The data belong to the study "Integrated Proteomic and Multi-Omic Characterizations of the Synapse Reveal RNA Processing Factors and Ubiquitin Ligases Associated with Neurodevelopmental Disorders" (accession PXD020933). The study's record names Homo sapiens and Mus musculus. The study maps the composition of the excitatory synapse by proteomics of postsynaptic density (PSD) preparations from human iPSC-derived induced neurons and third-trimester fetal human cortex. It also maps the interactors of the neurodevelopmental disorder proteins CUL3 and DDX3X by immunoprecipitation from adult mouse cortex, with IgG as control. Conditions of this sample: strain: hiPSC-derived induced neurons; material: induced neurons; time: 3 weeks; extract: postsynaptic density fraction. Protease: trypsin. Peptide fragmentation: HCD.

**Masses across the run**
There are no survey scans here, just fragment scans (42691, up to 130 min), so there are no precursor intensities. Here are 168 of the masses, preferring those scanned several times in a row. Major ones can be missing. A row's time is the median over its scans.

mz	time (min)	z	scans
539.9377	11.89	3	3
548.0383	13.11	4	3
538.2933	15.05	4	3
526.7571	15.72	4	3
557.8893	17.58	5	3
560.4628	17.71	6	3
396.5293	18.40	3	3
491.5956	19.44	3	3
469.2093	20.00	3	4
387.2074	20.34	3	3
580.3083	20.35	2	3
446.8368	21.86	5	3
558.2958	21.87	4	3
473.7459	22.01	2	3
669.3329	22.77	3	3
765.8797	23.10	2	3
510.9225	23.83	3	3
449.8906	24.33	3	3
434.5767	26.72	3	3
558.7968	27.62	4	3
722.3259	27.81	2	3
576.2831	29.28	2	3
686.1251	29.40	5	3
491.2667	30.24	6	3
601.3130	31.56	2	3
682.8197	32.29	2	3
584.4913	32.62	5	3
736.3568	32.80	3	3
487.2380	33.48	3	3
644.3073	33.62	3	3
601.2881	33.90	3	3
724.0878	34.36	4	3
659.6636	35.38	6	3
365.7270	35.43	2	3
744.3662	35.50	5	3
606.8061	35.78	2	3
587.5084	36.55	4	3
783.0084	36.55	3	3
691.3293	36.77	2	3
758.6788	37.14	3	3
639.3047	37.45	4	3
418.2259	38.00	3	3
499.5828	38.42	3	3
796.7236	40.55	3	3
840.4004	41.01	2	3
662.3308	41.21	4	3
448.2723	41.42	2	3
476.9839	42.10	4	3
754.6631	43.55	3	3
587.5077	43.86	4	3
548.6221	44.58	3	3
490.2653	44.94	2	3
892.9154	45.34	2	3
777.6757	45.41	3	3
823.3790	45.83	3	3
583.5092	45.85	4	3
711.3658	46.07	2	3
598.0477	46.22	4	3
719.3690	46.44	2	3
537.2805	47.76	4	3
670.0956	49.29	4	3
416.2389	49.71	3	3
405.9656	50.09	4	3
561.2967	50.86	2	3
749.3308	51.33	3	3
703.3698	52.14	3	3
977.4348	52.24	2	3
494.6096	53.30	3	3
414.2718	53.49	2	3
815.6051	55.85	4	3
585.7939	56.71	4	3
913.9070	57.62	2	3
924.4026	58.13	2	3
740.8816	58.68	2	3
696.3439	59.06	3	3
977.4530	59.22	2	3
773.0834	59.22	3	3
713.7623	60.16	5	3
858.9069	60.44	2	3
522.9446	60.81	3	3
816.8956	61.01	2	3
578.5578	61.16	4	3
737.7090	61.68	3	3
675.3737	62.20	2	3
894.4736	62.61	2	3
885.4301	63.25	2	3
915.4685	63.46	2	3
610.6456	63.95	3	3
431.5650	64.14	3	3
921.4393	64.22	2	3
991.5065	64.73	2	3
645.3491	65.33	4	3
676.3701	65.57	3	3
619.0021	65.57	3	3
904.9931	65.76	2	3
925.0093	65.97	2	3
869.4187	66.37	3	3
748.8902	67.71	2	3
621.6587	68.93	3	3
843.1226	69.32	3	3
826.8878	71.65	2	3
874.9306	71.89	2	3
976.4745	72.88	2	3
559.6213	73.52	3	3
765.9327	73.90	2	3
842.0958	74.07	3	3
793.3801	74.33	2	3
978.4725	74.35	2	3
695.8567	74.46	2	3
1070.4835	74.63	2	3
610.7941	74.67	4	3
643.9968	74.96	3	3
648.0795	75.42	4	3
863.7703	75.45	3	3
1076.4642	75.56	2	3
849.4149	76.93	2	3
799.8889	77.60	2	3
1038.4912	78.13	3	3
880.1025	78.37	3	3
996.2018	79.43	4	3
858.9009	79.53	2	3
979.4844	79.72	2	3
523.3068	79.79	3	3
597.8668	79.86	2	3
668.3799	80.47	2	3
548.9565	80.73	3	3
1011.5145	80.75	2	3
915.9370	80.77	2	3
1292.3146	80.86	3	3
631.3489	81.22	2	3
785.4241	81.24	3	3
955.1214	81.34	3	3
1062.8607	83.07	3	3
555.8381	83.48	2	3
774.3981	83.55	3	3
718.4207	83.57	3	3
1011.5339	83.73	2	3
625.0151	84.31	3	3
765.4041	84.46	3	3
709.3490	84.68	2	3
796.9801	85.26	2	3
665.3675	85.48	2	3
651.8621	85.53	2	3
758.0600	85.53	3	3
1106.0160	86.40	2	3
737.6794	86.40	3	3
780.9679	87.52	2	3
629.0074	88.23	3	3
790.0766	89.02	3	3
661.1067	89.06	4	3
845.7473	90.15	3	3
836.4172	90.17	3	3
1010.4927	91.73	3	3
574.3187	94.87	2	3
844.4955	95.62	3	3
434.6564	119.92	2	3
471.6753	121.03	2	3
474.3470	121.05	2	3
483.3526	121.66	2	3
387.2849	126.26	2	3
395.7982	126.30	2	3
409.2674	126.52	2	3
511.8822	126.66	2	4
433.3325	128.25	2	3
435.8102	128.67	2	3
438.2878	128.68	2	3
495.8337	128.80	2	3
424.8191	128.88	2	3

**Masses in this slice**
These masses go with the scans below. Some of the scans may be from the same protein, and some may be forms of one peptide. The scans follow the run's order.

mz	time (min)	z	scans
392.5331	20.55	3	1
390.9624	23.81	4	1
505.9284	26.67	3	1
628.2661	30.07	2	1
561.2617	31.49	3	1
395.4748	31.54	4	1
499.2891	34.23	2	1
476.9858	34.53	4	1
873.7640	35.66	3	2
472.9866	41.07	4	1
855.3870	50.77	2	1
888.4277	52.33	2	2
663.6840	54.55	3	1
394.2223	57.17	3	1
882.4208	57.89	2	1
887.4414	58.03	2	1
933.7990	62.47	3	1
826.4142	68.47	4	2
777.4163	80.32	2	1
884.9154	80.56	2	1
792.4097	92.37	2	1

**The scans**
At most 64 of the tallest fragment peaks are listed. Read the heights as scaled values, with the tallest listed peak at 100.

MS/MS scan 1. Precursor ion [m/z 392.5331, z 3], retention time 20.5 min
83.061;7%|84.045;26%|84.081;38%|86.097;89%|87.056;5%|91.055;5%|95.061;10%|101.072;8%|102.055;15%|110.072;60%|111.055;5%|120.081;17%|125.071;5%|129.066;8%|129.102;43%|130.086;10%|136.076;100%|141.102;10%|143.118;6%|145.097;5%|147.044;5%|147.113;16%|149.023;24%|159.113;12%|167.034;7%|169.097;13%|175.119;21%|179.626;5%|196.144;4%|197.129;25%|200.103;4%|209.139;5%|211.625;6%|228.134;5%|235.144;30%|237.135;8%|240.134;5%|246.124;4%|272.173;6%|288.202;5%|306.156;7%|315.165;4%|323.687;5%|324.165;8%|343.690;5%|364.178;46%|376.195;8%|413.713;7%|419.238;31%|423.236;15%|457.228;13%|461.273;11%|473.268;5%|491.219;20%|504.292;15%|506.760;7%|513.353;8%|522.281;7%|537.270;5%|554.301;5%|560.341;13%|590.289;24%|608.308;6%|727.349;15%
Proposed sequence: YVSVHVDNSR
Estimated confidence: 99%
Annotated peaks:
immonium N	87.056
immonium H	110.072
immonium Y	136.076
y1	175.119
a2	235.144
int(SVH-H2O)	306.156
int(SVH)	324.165
y6(2+)	364.178
y3	376.195
y7(2+)	413.713
int(VSVH)	423.236
y8(2+)	457.228
y4	491.219
y9(2+)	506.760
y5	590.289
y6	727.349

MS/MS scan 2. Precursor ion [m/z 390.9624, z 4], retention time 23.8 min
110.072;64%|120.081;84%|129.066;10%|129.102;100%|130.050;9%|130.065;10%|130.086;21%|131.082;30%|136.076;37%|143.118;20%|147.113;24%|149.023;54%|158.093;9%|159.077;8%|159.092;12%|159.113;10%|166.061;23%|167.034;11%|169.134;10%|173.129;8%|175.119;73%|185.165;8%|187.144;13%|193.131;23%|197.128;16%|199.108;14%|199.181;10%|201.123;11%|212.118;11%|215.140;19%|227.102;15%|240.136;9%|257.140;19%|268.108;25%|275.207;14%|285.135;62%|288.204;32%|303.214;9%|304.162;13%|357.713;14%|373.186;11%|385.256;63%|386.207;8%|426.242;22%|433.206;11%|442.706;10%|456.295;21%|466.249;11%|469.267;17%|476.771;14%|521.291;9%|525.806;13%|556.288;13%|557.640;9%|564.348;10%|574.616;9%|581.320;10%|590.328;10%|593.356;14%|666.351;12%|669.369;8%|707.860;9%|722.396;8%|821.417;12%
Proposed sequence: FHPELSKEHAPIR
Estimated confidence: 99%
Annotated peaks:
immonium H	110.072
immonium F	120.081
y1-NH3	158.093
int(LS-CO)	173.129
y1	175.119
y3(2+)	193.131
int(PE-CO)	199.108
int(LS)	201.123
int(PE)	227.102
a2	257.140
b2	285.135
y2	288.204
y3	385.256
y11(3+)	426.242
y4	456.295
y8(2+)	469.267
y9(2+)	525.806
y10-H2O(2+)	581.320
y10(2+)	590.328
y5	593.356
y6	722.396

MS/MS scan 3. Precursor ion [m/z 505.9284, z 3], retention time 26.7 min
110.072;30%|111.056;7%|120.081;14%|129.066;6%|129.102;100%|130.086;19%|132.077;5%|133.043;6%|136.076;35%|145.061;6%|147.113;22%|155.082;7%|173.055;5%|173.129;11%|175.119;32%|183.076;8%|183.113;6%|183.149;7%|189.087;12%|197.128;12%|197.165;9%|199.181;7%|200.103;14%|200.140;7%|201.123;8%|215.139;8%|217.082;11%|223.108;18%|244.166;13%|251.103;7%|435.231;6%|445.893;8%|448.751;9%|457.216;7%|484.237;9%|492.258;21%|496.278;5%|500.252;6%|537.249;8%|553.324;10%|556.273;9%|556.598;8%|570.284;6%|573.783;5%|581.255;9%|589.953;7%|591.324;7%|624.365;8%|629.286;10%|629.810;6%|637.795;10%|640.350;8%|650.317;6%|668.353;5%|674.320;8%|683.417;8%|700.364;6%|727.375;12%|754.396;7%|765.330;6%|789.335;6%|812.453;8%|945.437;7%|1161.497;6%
Proposed sequence: KILSEGVDHC(cam)MVK
Estimated confidence: 99%
Annotated peaks:
immonium H	110.072
y1-H2O	129.102
y1-NH3	130.086
immonium C(cam)	133.043
y1	147.113
prec-NH3(3+)	500.252
y4	537.249
b5-H2O	553.324
b10(2+)	570.284
y10(2+)	581.255
y11-NH3(2+)	629.286
y11(2+)	637.795
y5	674.320
y6	789.335
y8	945.437
y10	1161.497

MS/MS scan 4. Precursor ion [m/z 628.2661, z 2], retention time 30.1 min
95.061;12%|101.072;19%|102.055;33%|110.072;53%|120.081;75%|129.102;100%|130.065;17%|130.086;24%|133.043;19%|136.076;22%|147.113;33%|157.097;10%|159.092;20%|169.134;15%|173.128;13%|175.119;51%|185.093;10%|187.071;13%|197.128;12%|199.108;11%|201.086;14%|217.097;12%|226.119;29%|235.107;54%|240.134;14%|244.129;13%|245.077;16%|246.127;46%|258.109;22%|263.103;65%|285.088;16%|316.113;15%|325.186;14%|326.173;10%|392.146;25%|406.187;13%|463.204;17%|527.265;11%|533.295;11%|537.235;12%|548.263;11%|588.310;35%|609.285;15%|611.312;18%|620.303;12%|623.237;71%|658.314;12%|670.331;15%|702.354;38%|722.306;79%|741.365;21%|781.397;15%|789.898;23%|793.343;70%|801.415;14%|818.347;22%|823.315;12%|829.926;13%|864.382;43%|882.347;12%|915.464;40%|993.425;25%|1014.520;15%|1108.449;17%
Proposed sequence: FDEAAVC(cam)C(cam)QR
Estimated confidence: 99%
Annotated peaks:
immonium Q	101.072
immonium E	102.055
immonium F	120.081
immonium C(cam)	133.043
y1	175.119
a2	235.107
b2	263.103
int(DEA)	316.113
b3	392.146
y3	463.204
y4	623.237
y5	722.306
y6	793.343
y7	864.382
y8	993.425
y9	1108.449

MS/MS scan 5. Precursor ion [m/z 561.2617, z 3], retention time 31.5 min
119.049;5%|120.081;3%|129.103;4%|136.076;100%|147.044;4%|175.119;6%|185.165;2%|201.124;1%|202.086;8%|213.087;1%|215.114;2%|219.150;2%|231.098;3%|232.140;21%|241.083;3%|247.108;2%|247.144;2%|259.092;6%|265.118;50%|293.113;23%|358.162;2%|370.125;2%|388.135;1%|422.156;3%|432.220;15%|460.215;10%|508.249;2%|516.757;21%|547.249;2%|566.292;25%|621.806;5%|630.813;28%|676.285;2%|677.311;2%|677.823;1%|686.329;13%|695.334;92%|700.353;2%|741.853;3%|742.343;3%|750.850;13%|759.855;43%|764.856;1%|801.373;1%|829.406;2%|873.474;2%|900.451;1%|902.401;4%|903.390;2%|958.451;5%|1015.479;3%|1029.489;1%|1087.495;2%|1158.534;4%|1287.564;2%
Proposed sequence: YEEEVLSREDAEGR
Estimated confidence: 99%
Annotated peaks:
immonium Y	136.076
y1	175.119
int(LS)	201.124
y2-NH3	215.114
int(EE-CO)	231.098
y2	232.140
int(EE-H2O)	241.083
int(EE)	259.092
a2	265.118
b2	293.113
int(EEV)	358.162
int(EEE-H2O)	370.125
int(EEE)	388.135
b3	422.156
y4	432.220
y8(2+)	460.215
y9-NH3(2+)	508.249
y9(2+)	516.757
y5	547.249
y10(2+)	566.292
y11-H2O(2+)	621.806
y11(2+)	630.813
y6	676.285
y12-H2O(2+)	686.329
y12(2+)	695.334
y13-H2O(2+)	750.850
y13(2+)	759.855
y8-NH3	902.401
y9-NH3	1015.479

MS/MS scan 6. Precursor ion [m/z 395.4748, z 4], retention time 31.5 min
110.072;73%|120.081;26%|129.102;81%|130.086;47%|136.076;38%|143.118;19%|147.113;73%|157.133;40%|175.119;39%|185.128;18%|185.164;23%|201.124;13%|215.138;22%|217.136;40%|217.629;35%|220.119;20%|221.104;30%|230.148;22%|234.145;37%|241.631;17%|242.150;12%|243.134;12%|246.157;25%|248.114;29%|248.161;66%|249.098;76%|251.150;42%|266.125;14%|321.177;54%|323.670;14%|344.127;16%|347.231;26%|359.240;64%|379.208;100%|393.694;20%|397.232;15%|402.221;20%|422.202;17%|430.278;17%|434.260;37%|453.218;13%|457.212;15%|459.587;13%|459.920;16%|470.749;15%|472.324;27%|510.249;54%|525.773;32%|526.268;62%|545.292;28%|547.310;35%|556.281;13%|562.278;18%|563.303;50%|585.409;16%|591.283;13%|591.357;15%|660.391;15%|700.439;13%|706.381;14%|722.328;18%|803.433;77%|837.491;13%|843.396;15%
Proposed sequence: ALEYHKHDLLLAR
Estimated confidence: 99%
Annotated peaks:
immonium H	110.072
immonium Y	136.076
a2	157.133
y1	175.119
b2	185.128
y2	246.157
y3	359.240
y4	472.324
y5	585.409
y6	700.439
y7	837.491

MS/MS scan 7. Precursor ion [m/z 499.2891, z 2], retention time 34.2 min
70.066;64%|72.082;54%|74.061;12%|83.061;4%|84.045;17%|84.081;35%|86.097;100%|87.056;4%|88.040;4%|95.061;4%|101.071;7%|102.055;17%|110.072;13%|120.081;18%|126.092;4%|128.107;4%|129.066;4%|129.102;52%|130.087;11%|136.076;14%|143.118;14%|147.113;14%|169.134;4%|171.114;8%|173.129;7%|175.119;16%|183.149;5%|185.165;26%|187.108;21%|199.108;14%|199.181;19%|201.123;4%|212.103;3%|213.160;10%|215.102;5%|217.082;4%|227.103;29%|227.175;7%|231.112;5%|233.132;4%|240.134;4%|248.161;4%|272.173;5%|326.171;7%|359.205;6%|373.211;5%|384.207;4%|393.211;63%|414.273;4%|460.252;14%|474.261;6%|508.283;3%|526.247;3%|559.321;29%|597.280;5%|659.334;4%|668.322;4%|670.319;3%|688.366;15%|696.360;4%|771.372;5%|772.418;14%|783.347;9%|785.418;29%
Proposed sequence: VLPEVTPSR
Estimated confidence: 99%
Annotated peaks:
immonium P	70.066
immonium V	72.082
immonium T	74.061
immonium E-H2O	84.045
immonium L/I	86.097
immonium E	102.055
int(TP-CO)	171.114
int(VT-CO)	173.129
y1	175.119
a2	185.165
int(TP)	199.108
int(VT)	201.123
b2	213.160
int(PE)	227.103
int(PEV)	326.171
y3	359.205
y7-H2O(2+)	384.207
y7(2+)	393.211
y4	460.252
y5	559.321
y6	688.366
y7	785.418

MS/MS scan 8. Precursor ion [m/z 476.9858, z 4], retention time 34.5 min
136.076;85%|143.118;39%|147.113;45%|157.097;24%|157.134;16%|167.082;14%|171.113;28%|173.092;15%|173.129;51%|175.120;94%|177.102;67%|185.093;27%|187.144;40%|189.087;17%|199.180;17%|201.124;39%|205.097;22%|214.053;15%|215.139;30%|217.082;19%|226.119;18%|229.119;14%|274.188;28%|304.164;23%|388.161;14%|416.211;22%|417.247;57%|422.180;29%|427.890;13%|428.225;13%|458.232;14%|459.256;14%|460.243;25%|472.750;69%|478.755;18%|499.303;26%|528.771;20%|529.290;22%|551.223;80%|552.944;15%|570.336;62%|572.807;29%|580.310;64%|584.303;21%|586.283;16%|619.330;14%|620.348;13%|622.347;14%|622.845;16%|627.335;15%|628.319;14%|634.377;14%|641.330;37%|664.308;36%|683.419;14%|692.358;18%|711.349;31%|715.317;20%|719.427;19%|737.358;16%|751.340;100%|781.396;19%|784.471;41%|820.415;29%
Proposed sequence: TM(ox)LDFPQHVSSDKEVR
Estimated confidence: 90%
Annotated peaks:
y1	175.120
b2-CH4SO	185.093
y2	274.188
y11(3+)	427.890
y11(3+) iso1	428.225
y8(2+)	460.243
y9(2+)	528.771
y14(3+)	552.944
y11(2+)	641.330
y7	820.415

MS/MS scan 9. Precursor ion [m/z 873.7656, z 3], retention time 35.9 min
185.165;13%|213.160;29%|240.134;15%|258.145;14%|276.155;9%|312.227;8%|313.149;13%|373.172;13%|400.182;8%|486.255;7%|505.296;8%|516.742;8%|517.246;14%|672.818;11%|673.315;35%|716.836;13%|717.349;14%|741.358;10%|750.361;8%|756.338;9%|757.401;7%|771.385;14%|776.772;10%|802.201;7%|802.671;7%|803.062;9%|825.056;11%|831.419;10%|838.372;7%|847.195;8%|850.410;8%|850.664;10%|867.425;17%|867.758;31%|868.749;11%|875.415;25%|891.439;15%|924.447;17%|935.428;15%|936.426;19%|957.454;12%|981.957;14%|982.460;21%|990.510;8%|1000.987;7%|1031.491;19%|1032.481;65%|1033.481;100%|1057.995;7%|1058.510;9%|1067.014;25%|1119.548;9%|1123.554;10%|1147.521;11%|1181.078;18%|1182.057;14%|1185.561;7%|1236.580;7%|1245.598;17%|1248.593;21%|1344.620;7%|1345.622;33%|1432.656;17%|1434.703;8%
Proposed sequence: LITEDVQGKNC(cam)LTNFH(cam)GMDLTR
Estimated confidence: 35%
Annotated peaks:
int(DVQG)	400.182
y4-H2O	486.255
y8(2+)	517.246
y11-NH3(2+)	672.818
b15(2+)	867.425
prec-H2O(3+)	867.758
y8	1033.481
b18(2+)	1058.510
y9	1147.521
y10	1248.593
y11-NH3	1344.620

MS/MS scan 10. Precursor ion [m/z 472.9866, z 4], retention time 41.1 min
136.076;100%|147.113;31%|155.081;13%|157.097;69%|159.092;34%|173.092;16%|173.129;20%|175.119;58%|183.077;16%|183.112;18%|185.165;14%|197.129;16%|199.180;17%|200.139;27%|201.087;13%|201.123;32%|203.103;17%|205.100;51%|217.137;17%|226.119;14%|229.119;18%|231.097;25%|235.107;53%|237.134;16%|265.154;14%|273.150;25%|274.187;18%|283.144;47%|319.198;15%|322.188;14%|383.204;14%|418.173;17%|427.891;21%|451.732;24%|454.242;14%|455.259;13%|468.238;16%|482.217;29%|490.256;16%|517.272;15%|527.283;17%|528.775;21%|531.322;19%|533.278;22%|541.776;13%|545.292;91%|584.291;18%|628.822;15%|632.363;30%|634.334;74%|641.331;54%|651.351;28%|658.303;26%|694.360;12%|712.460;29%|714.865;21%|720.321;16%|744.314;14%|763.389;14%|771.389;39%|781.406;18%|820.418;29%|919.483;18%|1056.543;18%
Against scan 8, this peptide measures about 16.00 Da lighter. Recurring here: that scan's y1, y2, y7, y9(2+), y11(2+) and y11(3+).
Proposed sequence: TMLDFPQHVSSDKEVR
Estimated confidence: 99%
Annotated peaks:
y1	175.119
a2	205.100
y2	274.187
y11(3+)	427.891
y8-NH3(2+)	451.732
y9(2+)	528.775
y4	531.322
y10-NH3(2+)	584.291
y11(2+)	641.331
y12(2+)	714.865
y7	820.418
y8	919.483
y9	1056.543

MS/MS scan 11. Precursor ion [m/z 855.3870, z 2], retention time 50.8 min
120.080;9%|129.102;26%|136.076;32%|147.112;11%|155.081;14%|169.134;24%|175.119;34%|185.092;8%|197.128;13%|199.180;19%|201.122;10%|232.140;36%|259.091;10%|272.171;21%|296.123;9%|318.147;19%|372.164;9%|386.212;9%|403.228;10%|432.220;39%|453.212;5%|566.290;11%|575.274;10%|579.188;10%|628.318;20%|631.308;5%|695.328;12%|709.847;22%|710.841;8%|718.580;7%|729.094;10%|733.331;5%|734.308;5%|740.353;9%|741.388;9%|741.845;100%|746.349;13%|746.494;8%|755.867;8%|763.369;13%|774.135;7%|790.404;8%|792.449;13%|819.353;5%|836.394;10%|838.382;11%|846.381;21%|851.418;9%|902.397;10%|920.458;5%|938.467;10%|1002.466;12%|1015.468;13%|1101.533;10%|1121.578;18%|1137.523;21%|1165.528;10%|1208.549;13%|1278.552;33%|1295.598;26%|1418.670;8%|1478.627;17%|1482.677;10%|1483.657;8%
Proposed sequence: (fo)-YEEEVLSREDAEGR
Estimated confidence: 35%
Annotated peaks:
immonium Y	136.076
y1	175.119
y2	232.140
y4	432.220
y10(2+)	566.290
b4	579.188
y12(2+)	695.328
prec-H2O(2+)	846.381
y8-NH3	902.397
b10	1278.552
b12	1478.627

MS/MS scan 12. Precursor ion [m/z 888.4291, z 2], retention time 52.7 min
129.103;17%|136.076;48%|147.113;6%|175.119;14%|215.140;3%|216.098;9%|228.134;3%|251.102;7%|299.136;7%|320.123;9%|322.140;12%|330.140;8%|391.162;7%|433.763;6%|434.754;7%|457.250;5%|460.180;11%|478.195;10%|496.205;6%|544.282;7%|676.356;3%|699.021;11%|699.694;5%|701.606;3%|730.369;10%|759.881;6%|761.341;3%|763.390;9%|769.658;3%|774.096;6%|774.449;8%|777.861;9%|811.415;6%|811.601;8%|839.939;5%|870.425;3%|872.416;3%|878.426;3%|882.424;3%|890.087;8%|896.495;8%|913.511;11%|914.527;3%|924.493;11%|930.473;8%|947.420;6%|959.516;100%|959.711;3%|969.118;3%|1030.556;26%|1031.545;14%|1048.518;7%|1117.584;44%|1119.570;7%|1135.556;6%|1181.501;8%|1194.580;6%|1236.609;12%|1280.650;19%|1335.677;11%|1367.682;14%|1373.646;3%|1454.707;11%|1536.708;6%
Proposed sequence: SAYSSYSAPVSSS(fo)LSVR
Estimated confidence: 30%
Lower-ranked matches: SAYSSYSAPVSSSLS(fo)VR (confidence 30%); SAYSSYSAPVSS(fo)SLSVR (confidence 25%)
Same sequence; the site is what is uncertain.
Annotated peaks for the leading candidate:
immonium Y	136.076
y1	175.119
int(YS)	251.102
b3	322.140
b4-H2O	391.162
b5-H2O	478.195
b5	496.205
y6	676.356
y7	763.390
y9	959.516
y10	1030.556
y11	1117.584
y12	1280.650
y13	1367.682
y14	1454.707

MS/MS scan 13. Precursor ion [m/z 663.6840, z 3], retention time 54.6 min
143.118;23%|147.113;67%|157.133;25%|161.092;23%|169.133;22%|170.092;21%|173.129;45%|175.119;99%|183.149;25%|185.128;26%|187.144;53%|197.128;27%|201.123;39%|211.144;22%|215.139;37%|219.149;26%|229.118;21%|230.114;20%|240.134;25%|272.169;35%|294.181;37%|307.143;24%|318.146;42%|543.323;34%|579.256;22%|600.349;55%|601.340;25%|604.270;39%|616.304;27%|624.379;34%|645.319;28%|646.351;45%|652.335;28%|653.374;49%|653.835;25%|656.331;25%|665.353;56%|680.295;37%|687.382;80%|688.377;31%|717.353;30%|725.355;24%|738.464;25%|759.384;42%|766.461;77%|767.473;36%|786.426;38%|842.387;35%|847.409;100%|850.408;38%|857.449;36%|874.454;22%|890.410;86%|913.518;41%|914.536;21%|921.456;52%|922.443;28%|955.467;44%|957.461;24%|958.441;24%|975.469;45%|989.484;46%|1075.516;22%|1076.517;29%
Proposed sequence: QRPTIGLFTQC(cam)SGPASLR
Estimated confidence: 99%
Annotated peaks:
y1	175.119
y5(2+)	272.169
y5	543.323
y6	600.349
b6	653.374
y7	687.382
a7	738.464
b7	766.461
y8	847.409
b8	913.518
y9-H2O	957.461
y9-NH3	958.441
y9	975.469
y10	1076.517

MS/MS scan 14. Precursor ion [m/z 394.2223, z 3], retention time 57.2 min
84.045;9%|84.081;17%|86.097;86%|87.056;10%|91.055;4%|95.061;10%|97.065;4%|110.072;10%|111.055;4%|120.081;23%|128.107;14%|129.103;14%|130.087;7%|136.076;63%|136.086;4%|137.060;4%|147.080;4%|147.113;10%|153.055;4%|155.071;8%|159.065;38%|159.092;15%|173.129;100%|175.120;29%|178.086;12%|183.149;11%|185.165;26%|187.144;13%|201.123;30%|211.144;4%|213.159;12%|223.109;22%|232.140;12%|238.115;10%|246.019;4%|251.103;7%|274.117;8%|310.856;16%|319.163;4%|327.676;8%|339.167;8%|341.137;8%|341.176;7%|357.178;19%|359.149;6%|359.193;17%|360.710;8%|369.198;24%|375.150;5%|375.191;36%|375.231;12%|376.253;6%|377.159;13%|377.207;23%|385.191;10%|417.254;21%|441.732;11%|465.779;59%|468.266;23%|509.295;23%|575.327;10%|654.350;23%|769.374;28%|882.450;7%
Proposed sequence: YSPLEFLRR
Estimated confidence: 99%
Annotated peaks:
immonium E-H2O	84.045
immonium L/I	86.097
immonium F	120.081
immonium Y	136.076
y1	175.120
a2	223.109
b2	251.103
y7(3+)	310.856
y5(2+)	360.710
y6(2+)	417.254
y7(2+)	465.779
y8(2+)	509.295

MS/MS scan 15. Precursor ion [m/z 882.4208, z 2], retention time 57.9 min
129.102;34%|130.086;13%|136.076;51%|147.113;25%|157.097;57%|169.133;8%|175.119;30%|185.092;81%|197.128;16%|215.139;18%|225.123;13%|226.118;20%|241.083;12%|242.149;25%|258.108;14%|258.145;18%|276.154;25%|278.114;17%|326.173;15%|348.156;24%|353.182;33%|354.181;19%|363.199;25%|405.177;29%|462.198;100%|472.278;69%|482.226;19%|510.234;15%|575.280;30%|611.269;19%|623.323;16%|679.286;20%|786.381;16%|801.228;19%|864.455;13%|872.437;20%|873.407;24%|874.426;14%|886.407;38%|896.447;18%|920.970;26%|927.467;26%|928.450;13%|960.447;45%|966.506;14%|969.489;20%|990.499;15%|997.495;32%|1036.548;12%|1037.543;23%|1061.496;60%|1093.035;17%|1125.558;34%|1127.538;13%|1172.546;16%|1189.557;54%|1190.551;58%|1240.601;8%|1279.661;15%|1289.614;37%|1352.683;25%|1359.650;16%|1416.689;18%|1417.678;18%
Proposed sequence: (+26)-SAYGGLQTSSYLM(ox)STR
Estimated confidence: 90%
Annotated peaks:
immonium Y	136.076
a2	157.097
y1	175.119
b2	185.092
int(LQ)	242.149
int(YGG)	278.114
b3	348.156
y3	363.199
b4	405.177
b5	462.198
y4	510.234
b6	575.280
y5	623.323
y6	786.381
y7	873.407
y8-CH4SO	896.447
y8	960.447
y9-CH4SO	997.495
y9	1061.496
y10-CH4SO	1125.558
y10	1189.557
y10 iso1	1190.551
y13-CH4SO	1352.683
y12	1359.650
y13	1416.689

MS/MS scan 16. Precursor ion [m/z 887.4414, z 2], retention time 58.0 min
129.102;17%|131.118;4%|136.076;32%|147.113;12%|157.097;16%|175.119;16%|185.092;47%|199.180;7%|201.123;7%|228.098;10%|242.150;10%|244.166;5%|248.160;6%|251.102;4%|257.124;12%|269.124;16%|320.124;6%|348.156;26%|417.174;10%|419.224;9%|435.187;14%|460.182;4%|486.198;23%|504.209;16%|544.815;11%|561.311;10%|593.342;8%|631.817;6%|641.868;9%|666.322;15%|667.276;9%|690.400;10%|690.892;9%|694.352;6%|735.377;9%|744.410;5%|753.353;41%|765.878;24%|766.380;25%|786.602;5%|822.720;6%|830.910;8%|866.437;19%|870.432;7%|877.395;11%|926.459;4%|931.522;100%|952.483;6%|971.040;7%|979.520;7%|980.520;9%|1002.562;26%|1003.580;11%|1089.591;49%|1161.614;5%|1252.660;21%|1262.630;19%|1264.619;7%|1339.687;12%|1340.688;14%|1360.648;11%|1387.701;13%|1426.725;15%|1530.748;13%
Proposed sequence: (+26)-SAYSSYSAPVSSSLSVR
Estimated confidence: 85%
Annotated peaks:
immonium Y	136.076
a2	157.097
y1	175.119
b2	185.092
int(SL)	201.123
int(YS)	251.102
b3	348.156
b4-H2O	417.174
b4	435.187
b5-H2O	504.209
b6-H2O	667.276
y16(2+)	830.910
y9	931.522
y10	1002.562
y11	1089.591
y12	1252.660
y13	1339.687
y13 iso1	1340.688
y14	1426.725

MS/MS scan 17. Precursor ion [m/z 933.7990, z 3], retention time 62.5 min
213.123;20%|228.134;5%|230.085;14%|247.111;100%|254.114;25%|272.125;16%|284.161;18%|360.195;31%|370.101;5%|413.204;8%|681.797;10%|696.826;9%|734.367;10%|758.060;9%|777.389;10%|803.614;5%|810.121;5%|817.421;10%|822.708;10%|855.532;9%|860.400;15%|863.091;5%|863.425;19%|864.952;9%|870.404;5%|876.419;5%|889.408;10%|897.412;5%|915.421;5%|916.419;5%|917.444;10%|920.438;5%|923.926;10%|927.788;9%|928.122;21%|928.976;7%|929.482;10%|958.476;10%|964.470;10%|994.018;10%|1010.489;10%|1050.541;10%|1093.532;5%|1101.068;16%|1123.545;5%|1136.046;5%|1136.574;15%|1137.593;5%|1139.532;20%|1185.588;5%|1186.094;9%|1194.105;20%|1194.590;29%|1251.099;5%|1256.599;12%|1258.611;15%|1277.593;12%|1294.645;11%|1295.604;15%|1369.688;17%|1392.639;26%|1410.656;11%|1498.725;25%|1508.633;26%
Proposed sequence: (fo)-LAAEDATNEKQALQGEREGLEETLR
Estimated confidence: 35%
Annotated peaks:
b2	213.123
int(AAE-H2O)	254.114
int(AAE)	272.125
b3	284.161
b4	413.204
y23(3+)	863.091
y15(2+)	864.952
prec-H2O(3+)	927.788
prec-NH3(3+)	928.122
y18(2+)	1050.541
y19(2+)	1101.068
y20(2+)	1136.574
y21-NH3(2+)	1185.588
y21-NH3(2+) iso1	1186.094
y21(2+)	1194.105
b23(2+)	1256.599
y22(2+)	1258.611

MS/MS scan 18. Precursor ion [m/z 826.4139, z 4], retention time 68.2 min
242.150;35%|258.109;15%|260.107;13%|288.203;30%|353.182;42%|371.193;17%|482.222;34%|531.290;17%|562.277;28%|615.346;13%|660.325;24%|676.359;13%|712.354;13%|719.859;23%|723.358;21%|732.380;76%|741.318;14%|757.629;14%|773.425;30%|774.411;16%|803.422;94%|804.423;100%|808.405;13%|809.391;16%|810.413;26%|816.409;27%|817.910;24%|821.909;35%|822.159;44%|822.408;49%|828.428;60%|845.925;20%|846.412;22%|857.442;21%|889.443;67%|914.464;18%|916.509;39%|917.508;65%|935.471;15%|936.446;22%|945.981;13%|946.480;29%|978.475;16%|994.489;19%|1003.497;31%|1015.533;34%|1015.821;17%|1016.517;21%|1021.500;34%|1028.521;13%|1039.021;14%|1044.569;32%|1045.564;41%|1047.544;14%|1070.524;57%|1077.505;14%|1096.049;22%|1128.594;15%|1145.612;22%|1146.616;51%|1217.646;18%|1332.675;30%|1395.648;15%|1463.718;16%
Proposed sequence: QLQELEDKQNADISAM(ox)QDTINKLENELR
Estimated confidence: 99%
Annotated peaks:
b2	242.150
y2	288.203
b3-NH3	353.182
int(LQE)	371.193
b4-NH3	482.222
y4	531.290
y10(2+)	615.346
y5	660.325
b6-H2O	723.358
y6	773.425
y13(2+)	810.413
y21(3+)	816.409
prec-H2O(4+)	821.909
prec-NH3(4+)	822.159
prec-NH3(4+) iso1	822.408
y14(2+)	845.925
y15-CH4SO(2+)	857.442
y15(2+)	889.443
y24(3+)	935.471
y16(2+)	945.981
y16(2+) iso1	946.480
y25(3+)	978.475
y17-H2O(2+)	994.489
y17(2+)	1003.497
y18(2+)	1039.021
y19(2+)	1096.049
b12-NH3	1395.648
Another precursor seems to contribute: SVMDATQIAGLNC(cam)LR/2 at m/z 824.91, with y4 562.277, y6 732.380, y7 803.422, y8 916.509, y9 1044.569, y10 1145.612

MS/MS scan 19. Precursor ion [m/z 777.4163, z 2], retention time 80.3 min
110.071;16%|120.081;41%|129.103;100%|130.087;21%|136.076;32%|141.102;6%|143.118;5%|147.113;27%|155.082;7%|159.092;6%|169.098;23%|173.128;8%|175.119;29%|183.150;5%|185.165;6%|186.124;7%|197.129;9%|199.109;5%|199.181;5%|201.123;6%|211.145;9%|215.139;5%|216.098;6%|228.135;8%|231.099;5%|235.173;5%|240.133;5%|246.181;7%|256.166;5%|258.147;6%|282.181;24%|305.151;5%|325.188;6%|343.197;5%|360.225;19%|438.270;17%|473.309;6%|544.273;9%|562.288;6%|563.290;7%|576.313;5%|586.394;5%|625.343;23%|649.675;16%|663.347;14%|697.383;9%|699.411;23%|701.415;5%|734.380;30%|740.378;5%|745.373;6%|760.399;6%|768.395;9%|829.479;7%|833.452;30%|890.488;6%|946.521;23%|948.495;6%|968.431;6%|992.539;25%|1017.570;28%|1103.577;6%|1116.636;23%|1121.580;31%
Proposed sequence: (fo)-YLKEYQDLLNVK
Estimated confidence: 90%
Annotated peaks:
y1-H2O	129.103
y1-NH3	130.087
immonium Y	136.076
y1	147.113
y2	246.181
b2	305.151
y3-NH3	343.197
y3	360.225
y4	473.309
b4-H2O	544.273
b4	562.288
y5	586.394
y10(2+)	625.343
y6	701.415
y7	829.479
b7	968.431
y8	992.539
y9-H2O	1103.577
y9	1121.580

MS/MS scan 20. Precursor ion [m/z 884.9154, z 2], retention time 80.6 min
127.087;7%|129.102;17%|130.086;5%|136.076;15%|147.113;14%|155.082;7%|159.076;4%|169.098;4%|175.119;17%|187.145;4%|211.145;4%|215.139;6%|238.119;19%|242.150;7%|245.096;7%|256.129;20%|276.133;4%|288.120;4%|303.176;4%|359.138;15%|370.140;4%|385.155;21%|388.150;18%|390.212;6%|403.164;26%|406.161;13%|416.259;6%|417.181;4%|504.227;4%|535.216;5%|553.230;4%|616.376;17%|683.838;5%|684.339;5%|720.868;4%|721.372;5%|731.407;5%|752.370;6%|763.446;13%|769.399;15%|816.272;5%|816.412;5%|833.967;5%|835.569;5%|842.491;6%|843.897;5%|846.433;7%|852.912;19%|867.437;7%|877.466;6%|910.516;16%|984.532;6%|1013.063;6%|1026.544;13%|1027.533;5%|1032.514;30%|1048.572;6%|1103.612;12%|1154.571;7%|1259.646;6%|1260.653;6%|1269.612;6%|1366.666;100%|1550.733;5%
Proposed sequence: GPTM(ox)PDEDFFSLIQR
Estimated confidence: 99%
Annotated peaks:
a2	127.087
b2	155.082
y1	175.119
b3-H2O	238.119
int(IQ)	242.150
int(M(ox)P)	245.096
b3	256.129
y2	303.176
b4-H2O	385.155
b4	403.164
y3	416.259
y5	616.376
y11(2+)	683.838
y11(2+) iso1	684.339
y6	763.446
prec-CH4SO(2+)	852.912
y7	910.516
y10	1269.612
y11	1366.666

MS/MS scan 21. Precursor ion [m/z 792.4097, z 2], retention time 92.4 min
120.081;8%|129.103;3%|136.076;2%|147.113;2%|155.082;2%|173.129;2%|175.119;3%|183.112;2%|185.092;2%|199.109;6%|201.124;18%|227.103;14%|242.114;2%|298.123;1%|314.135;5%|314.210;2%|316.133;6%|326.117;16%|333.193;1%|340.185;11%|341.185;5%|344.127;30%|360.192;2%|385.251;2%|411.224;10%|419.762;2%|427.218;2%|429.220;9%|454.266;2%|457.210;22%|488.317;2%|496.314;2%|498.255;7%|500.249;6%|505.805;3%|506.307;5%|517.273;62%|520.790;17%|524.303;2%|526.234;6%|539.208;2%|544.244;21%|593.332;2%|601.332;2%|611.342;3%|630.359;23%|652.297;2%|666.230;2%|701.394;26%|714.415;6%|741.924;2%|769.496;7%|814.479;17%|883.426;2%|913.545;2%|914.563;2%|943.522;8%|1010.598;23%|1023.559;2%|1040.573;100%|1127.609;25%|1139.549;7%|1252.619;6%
Proposed sequence: C(pyrocam)SILSPELALPTGSR
Estimated confidence: 70%
Annotated peaks:
int(SI-CO)	173.129
y1	175.119
int(SI-H2O)	183.112
int(SP)	185.092
int(PT)	199.109
int(SI)	201.124
int(PE)	227.103
int(SPE)	314.135
int(SIL)	314.210
a3	316.133
b3-H2O	326.117
int(PEL)	340.185
b3	344.127
int(PELA)	411.224
int(LSPE)	427.218
a4	429.220
b4	457.210
y5-NH3	500.249
y5	517.273
y10(2+)	520.790
b5-H2O	526.234
b5	544.244
y6	630.359
y7	701.394
y8	814.479
b8	883.426
y9	943.522
y10	1040.573
y11	1127.609

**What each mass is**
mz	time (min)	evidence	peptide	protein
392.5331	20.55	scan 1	YVSVHVDNSR	MYCBP2
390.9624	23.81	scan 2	FHPELSKEHAPIR	MYCBP2
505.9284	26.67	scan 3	KILSEGVDHC(cam)MVK	MYCBP2
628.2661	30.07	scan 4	FDEAAVC(cam)C(cam)QR	GPSM1
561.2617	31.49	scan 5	YEEEVLSREDAEGR	NEFL
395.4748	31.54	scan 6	ALEYHKHDLLLAR	GPSM1
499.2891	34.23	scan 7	VLPEVTPSR	MYCBP2
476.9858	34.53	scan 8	TM(ox)LDFPQHVSSDKEVR	NLN
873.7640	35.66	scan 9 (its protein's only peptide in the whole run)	LITEDVQGKNC(cam)LTNFH(cam)GMDLTR (only a guess)	RPS3A, if the peptide is right (rests on one peptide)
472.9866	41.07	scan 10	TMLDFPQHVSSDKEVR	NLN
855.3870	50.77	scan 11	(fo)-YEEEVLSREDAEGR (only a guess)	NEFL, if the peptide is right
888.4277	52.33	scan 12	SAYSSYSAPVSSS(fo)LSVR (site uncertain)	NEFL
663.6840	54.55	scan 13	QRPTIGLFTQC(cam)SGPASLR	SLIT1
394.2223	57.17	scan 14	YSPLEFLRR	EFL1
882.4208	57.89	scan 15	(+26)-SAYGGLQTSSYLM(ox)STR	NEFL
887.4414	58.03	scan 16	(+26)-SAYSSYSAPVSSSLSVR	NEFL
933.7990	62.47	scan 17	(fo)-LAAEDATNEKQALQGEREGLEETLR (only a guess)	NEFL, if the peptide is right
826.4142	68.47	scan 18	QLQELEDKQNADISAM(ox)QDTINKLENELR	NEFL
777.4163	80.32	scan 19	(fo)-YLKEYQDLLNVK	NEFL
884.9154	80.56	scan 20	GPTM(ox)PDEDFFSLIQR	GPSM1
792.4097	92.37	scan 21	C(pyrocam)SILSPELALPTGSR (uncertain)	MYCBP2, if the peptide is right

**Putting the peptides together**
- Scans 1, 2, 3 and 7: 4 peptides of E3 ubiquitin-protein ligase MYCBP2 (MYCBP2, O75592). These scans cover residues 1507-1519, 3057-3069, 3794-3803 and 4065-4073 of its 4678 residues. Scan 21 may belong here too.
- Scans 4, 6 and 20: 3 peptides of G-protein-signaling modulator 1 (GPSM1, Q86YR5). These scans cover residues 85-97, 122-131 and 625-639 of its 675 residues.
- Scans 5, 12, 15, 16, 18 and 19: 5 peptides of Neurofilament light polypeptide (NEFL, P07196). These scans cover residues 38-54, 178-191, 332-359, 368-379 and 422-437 of its 543 residues. Scans 11 and 17 may belong here too.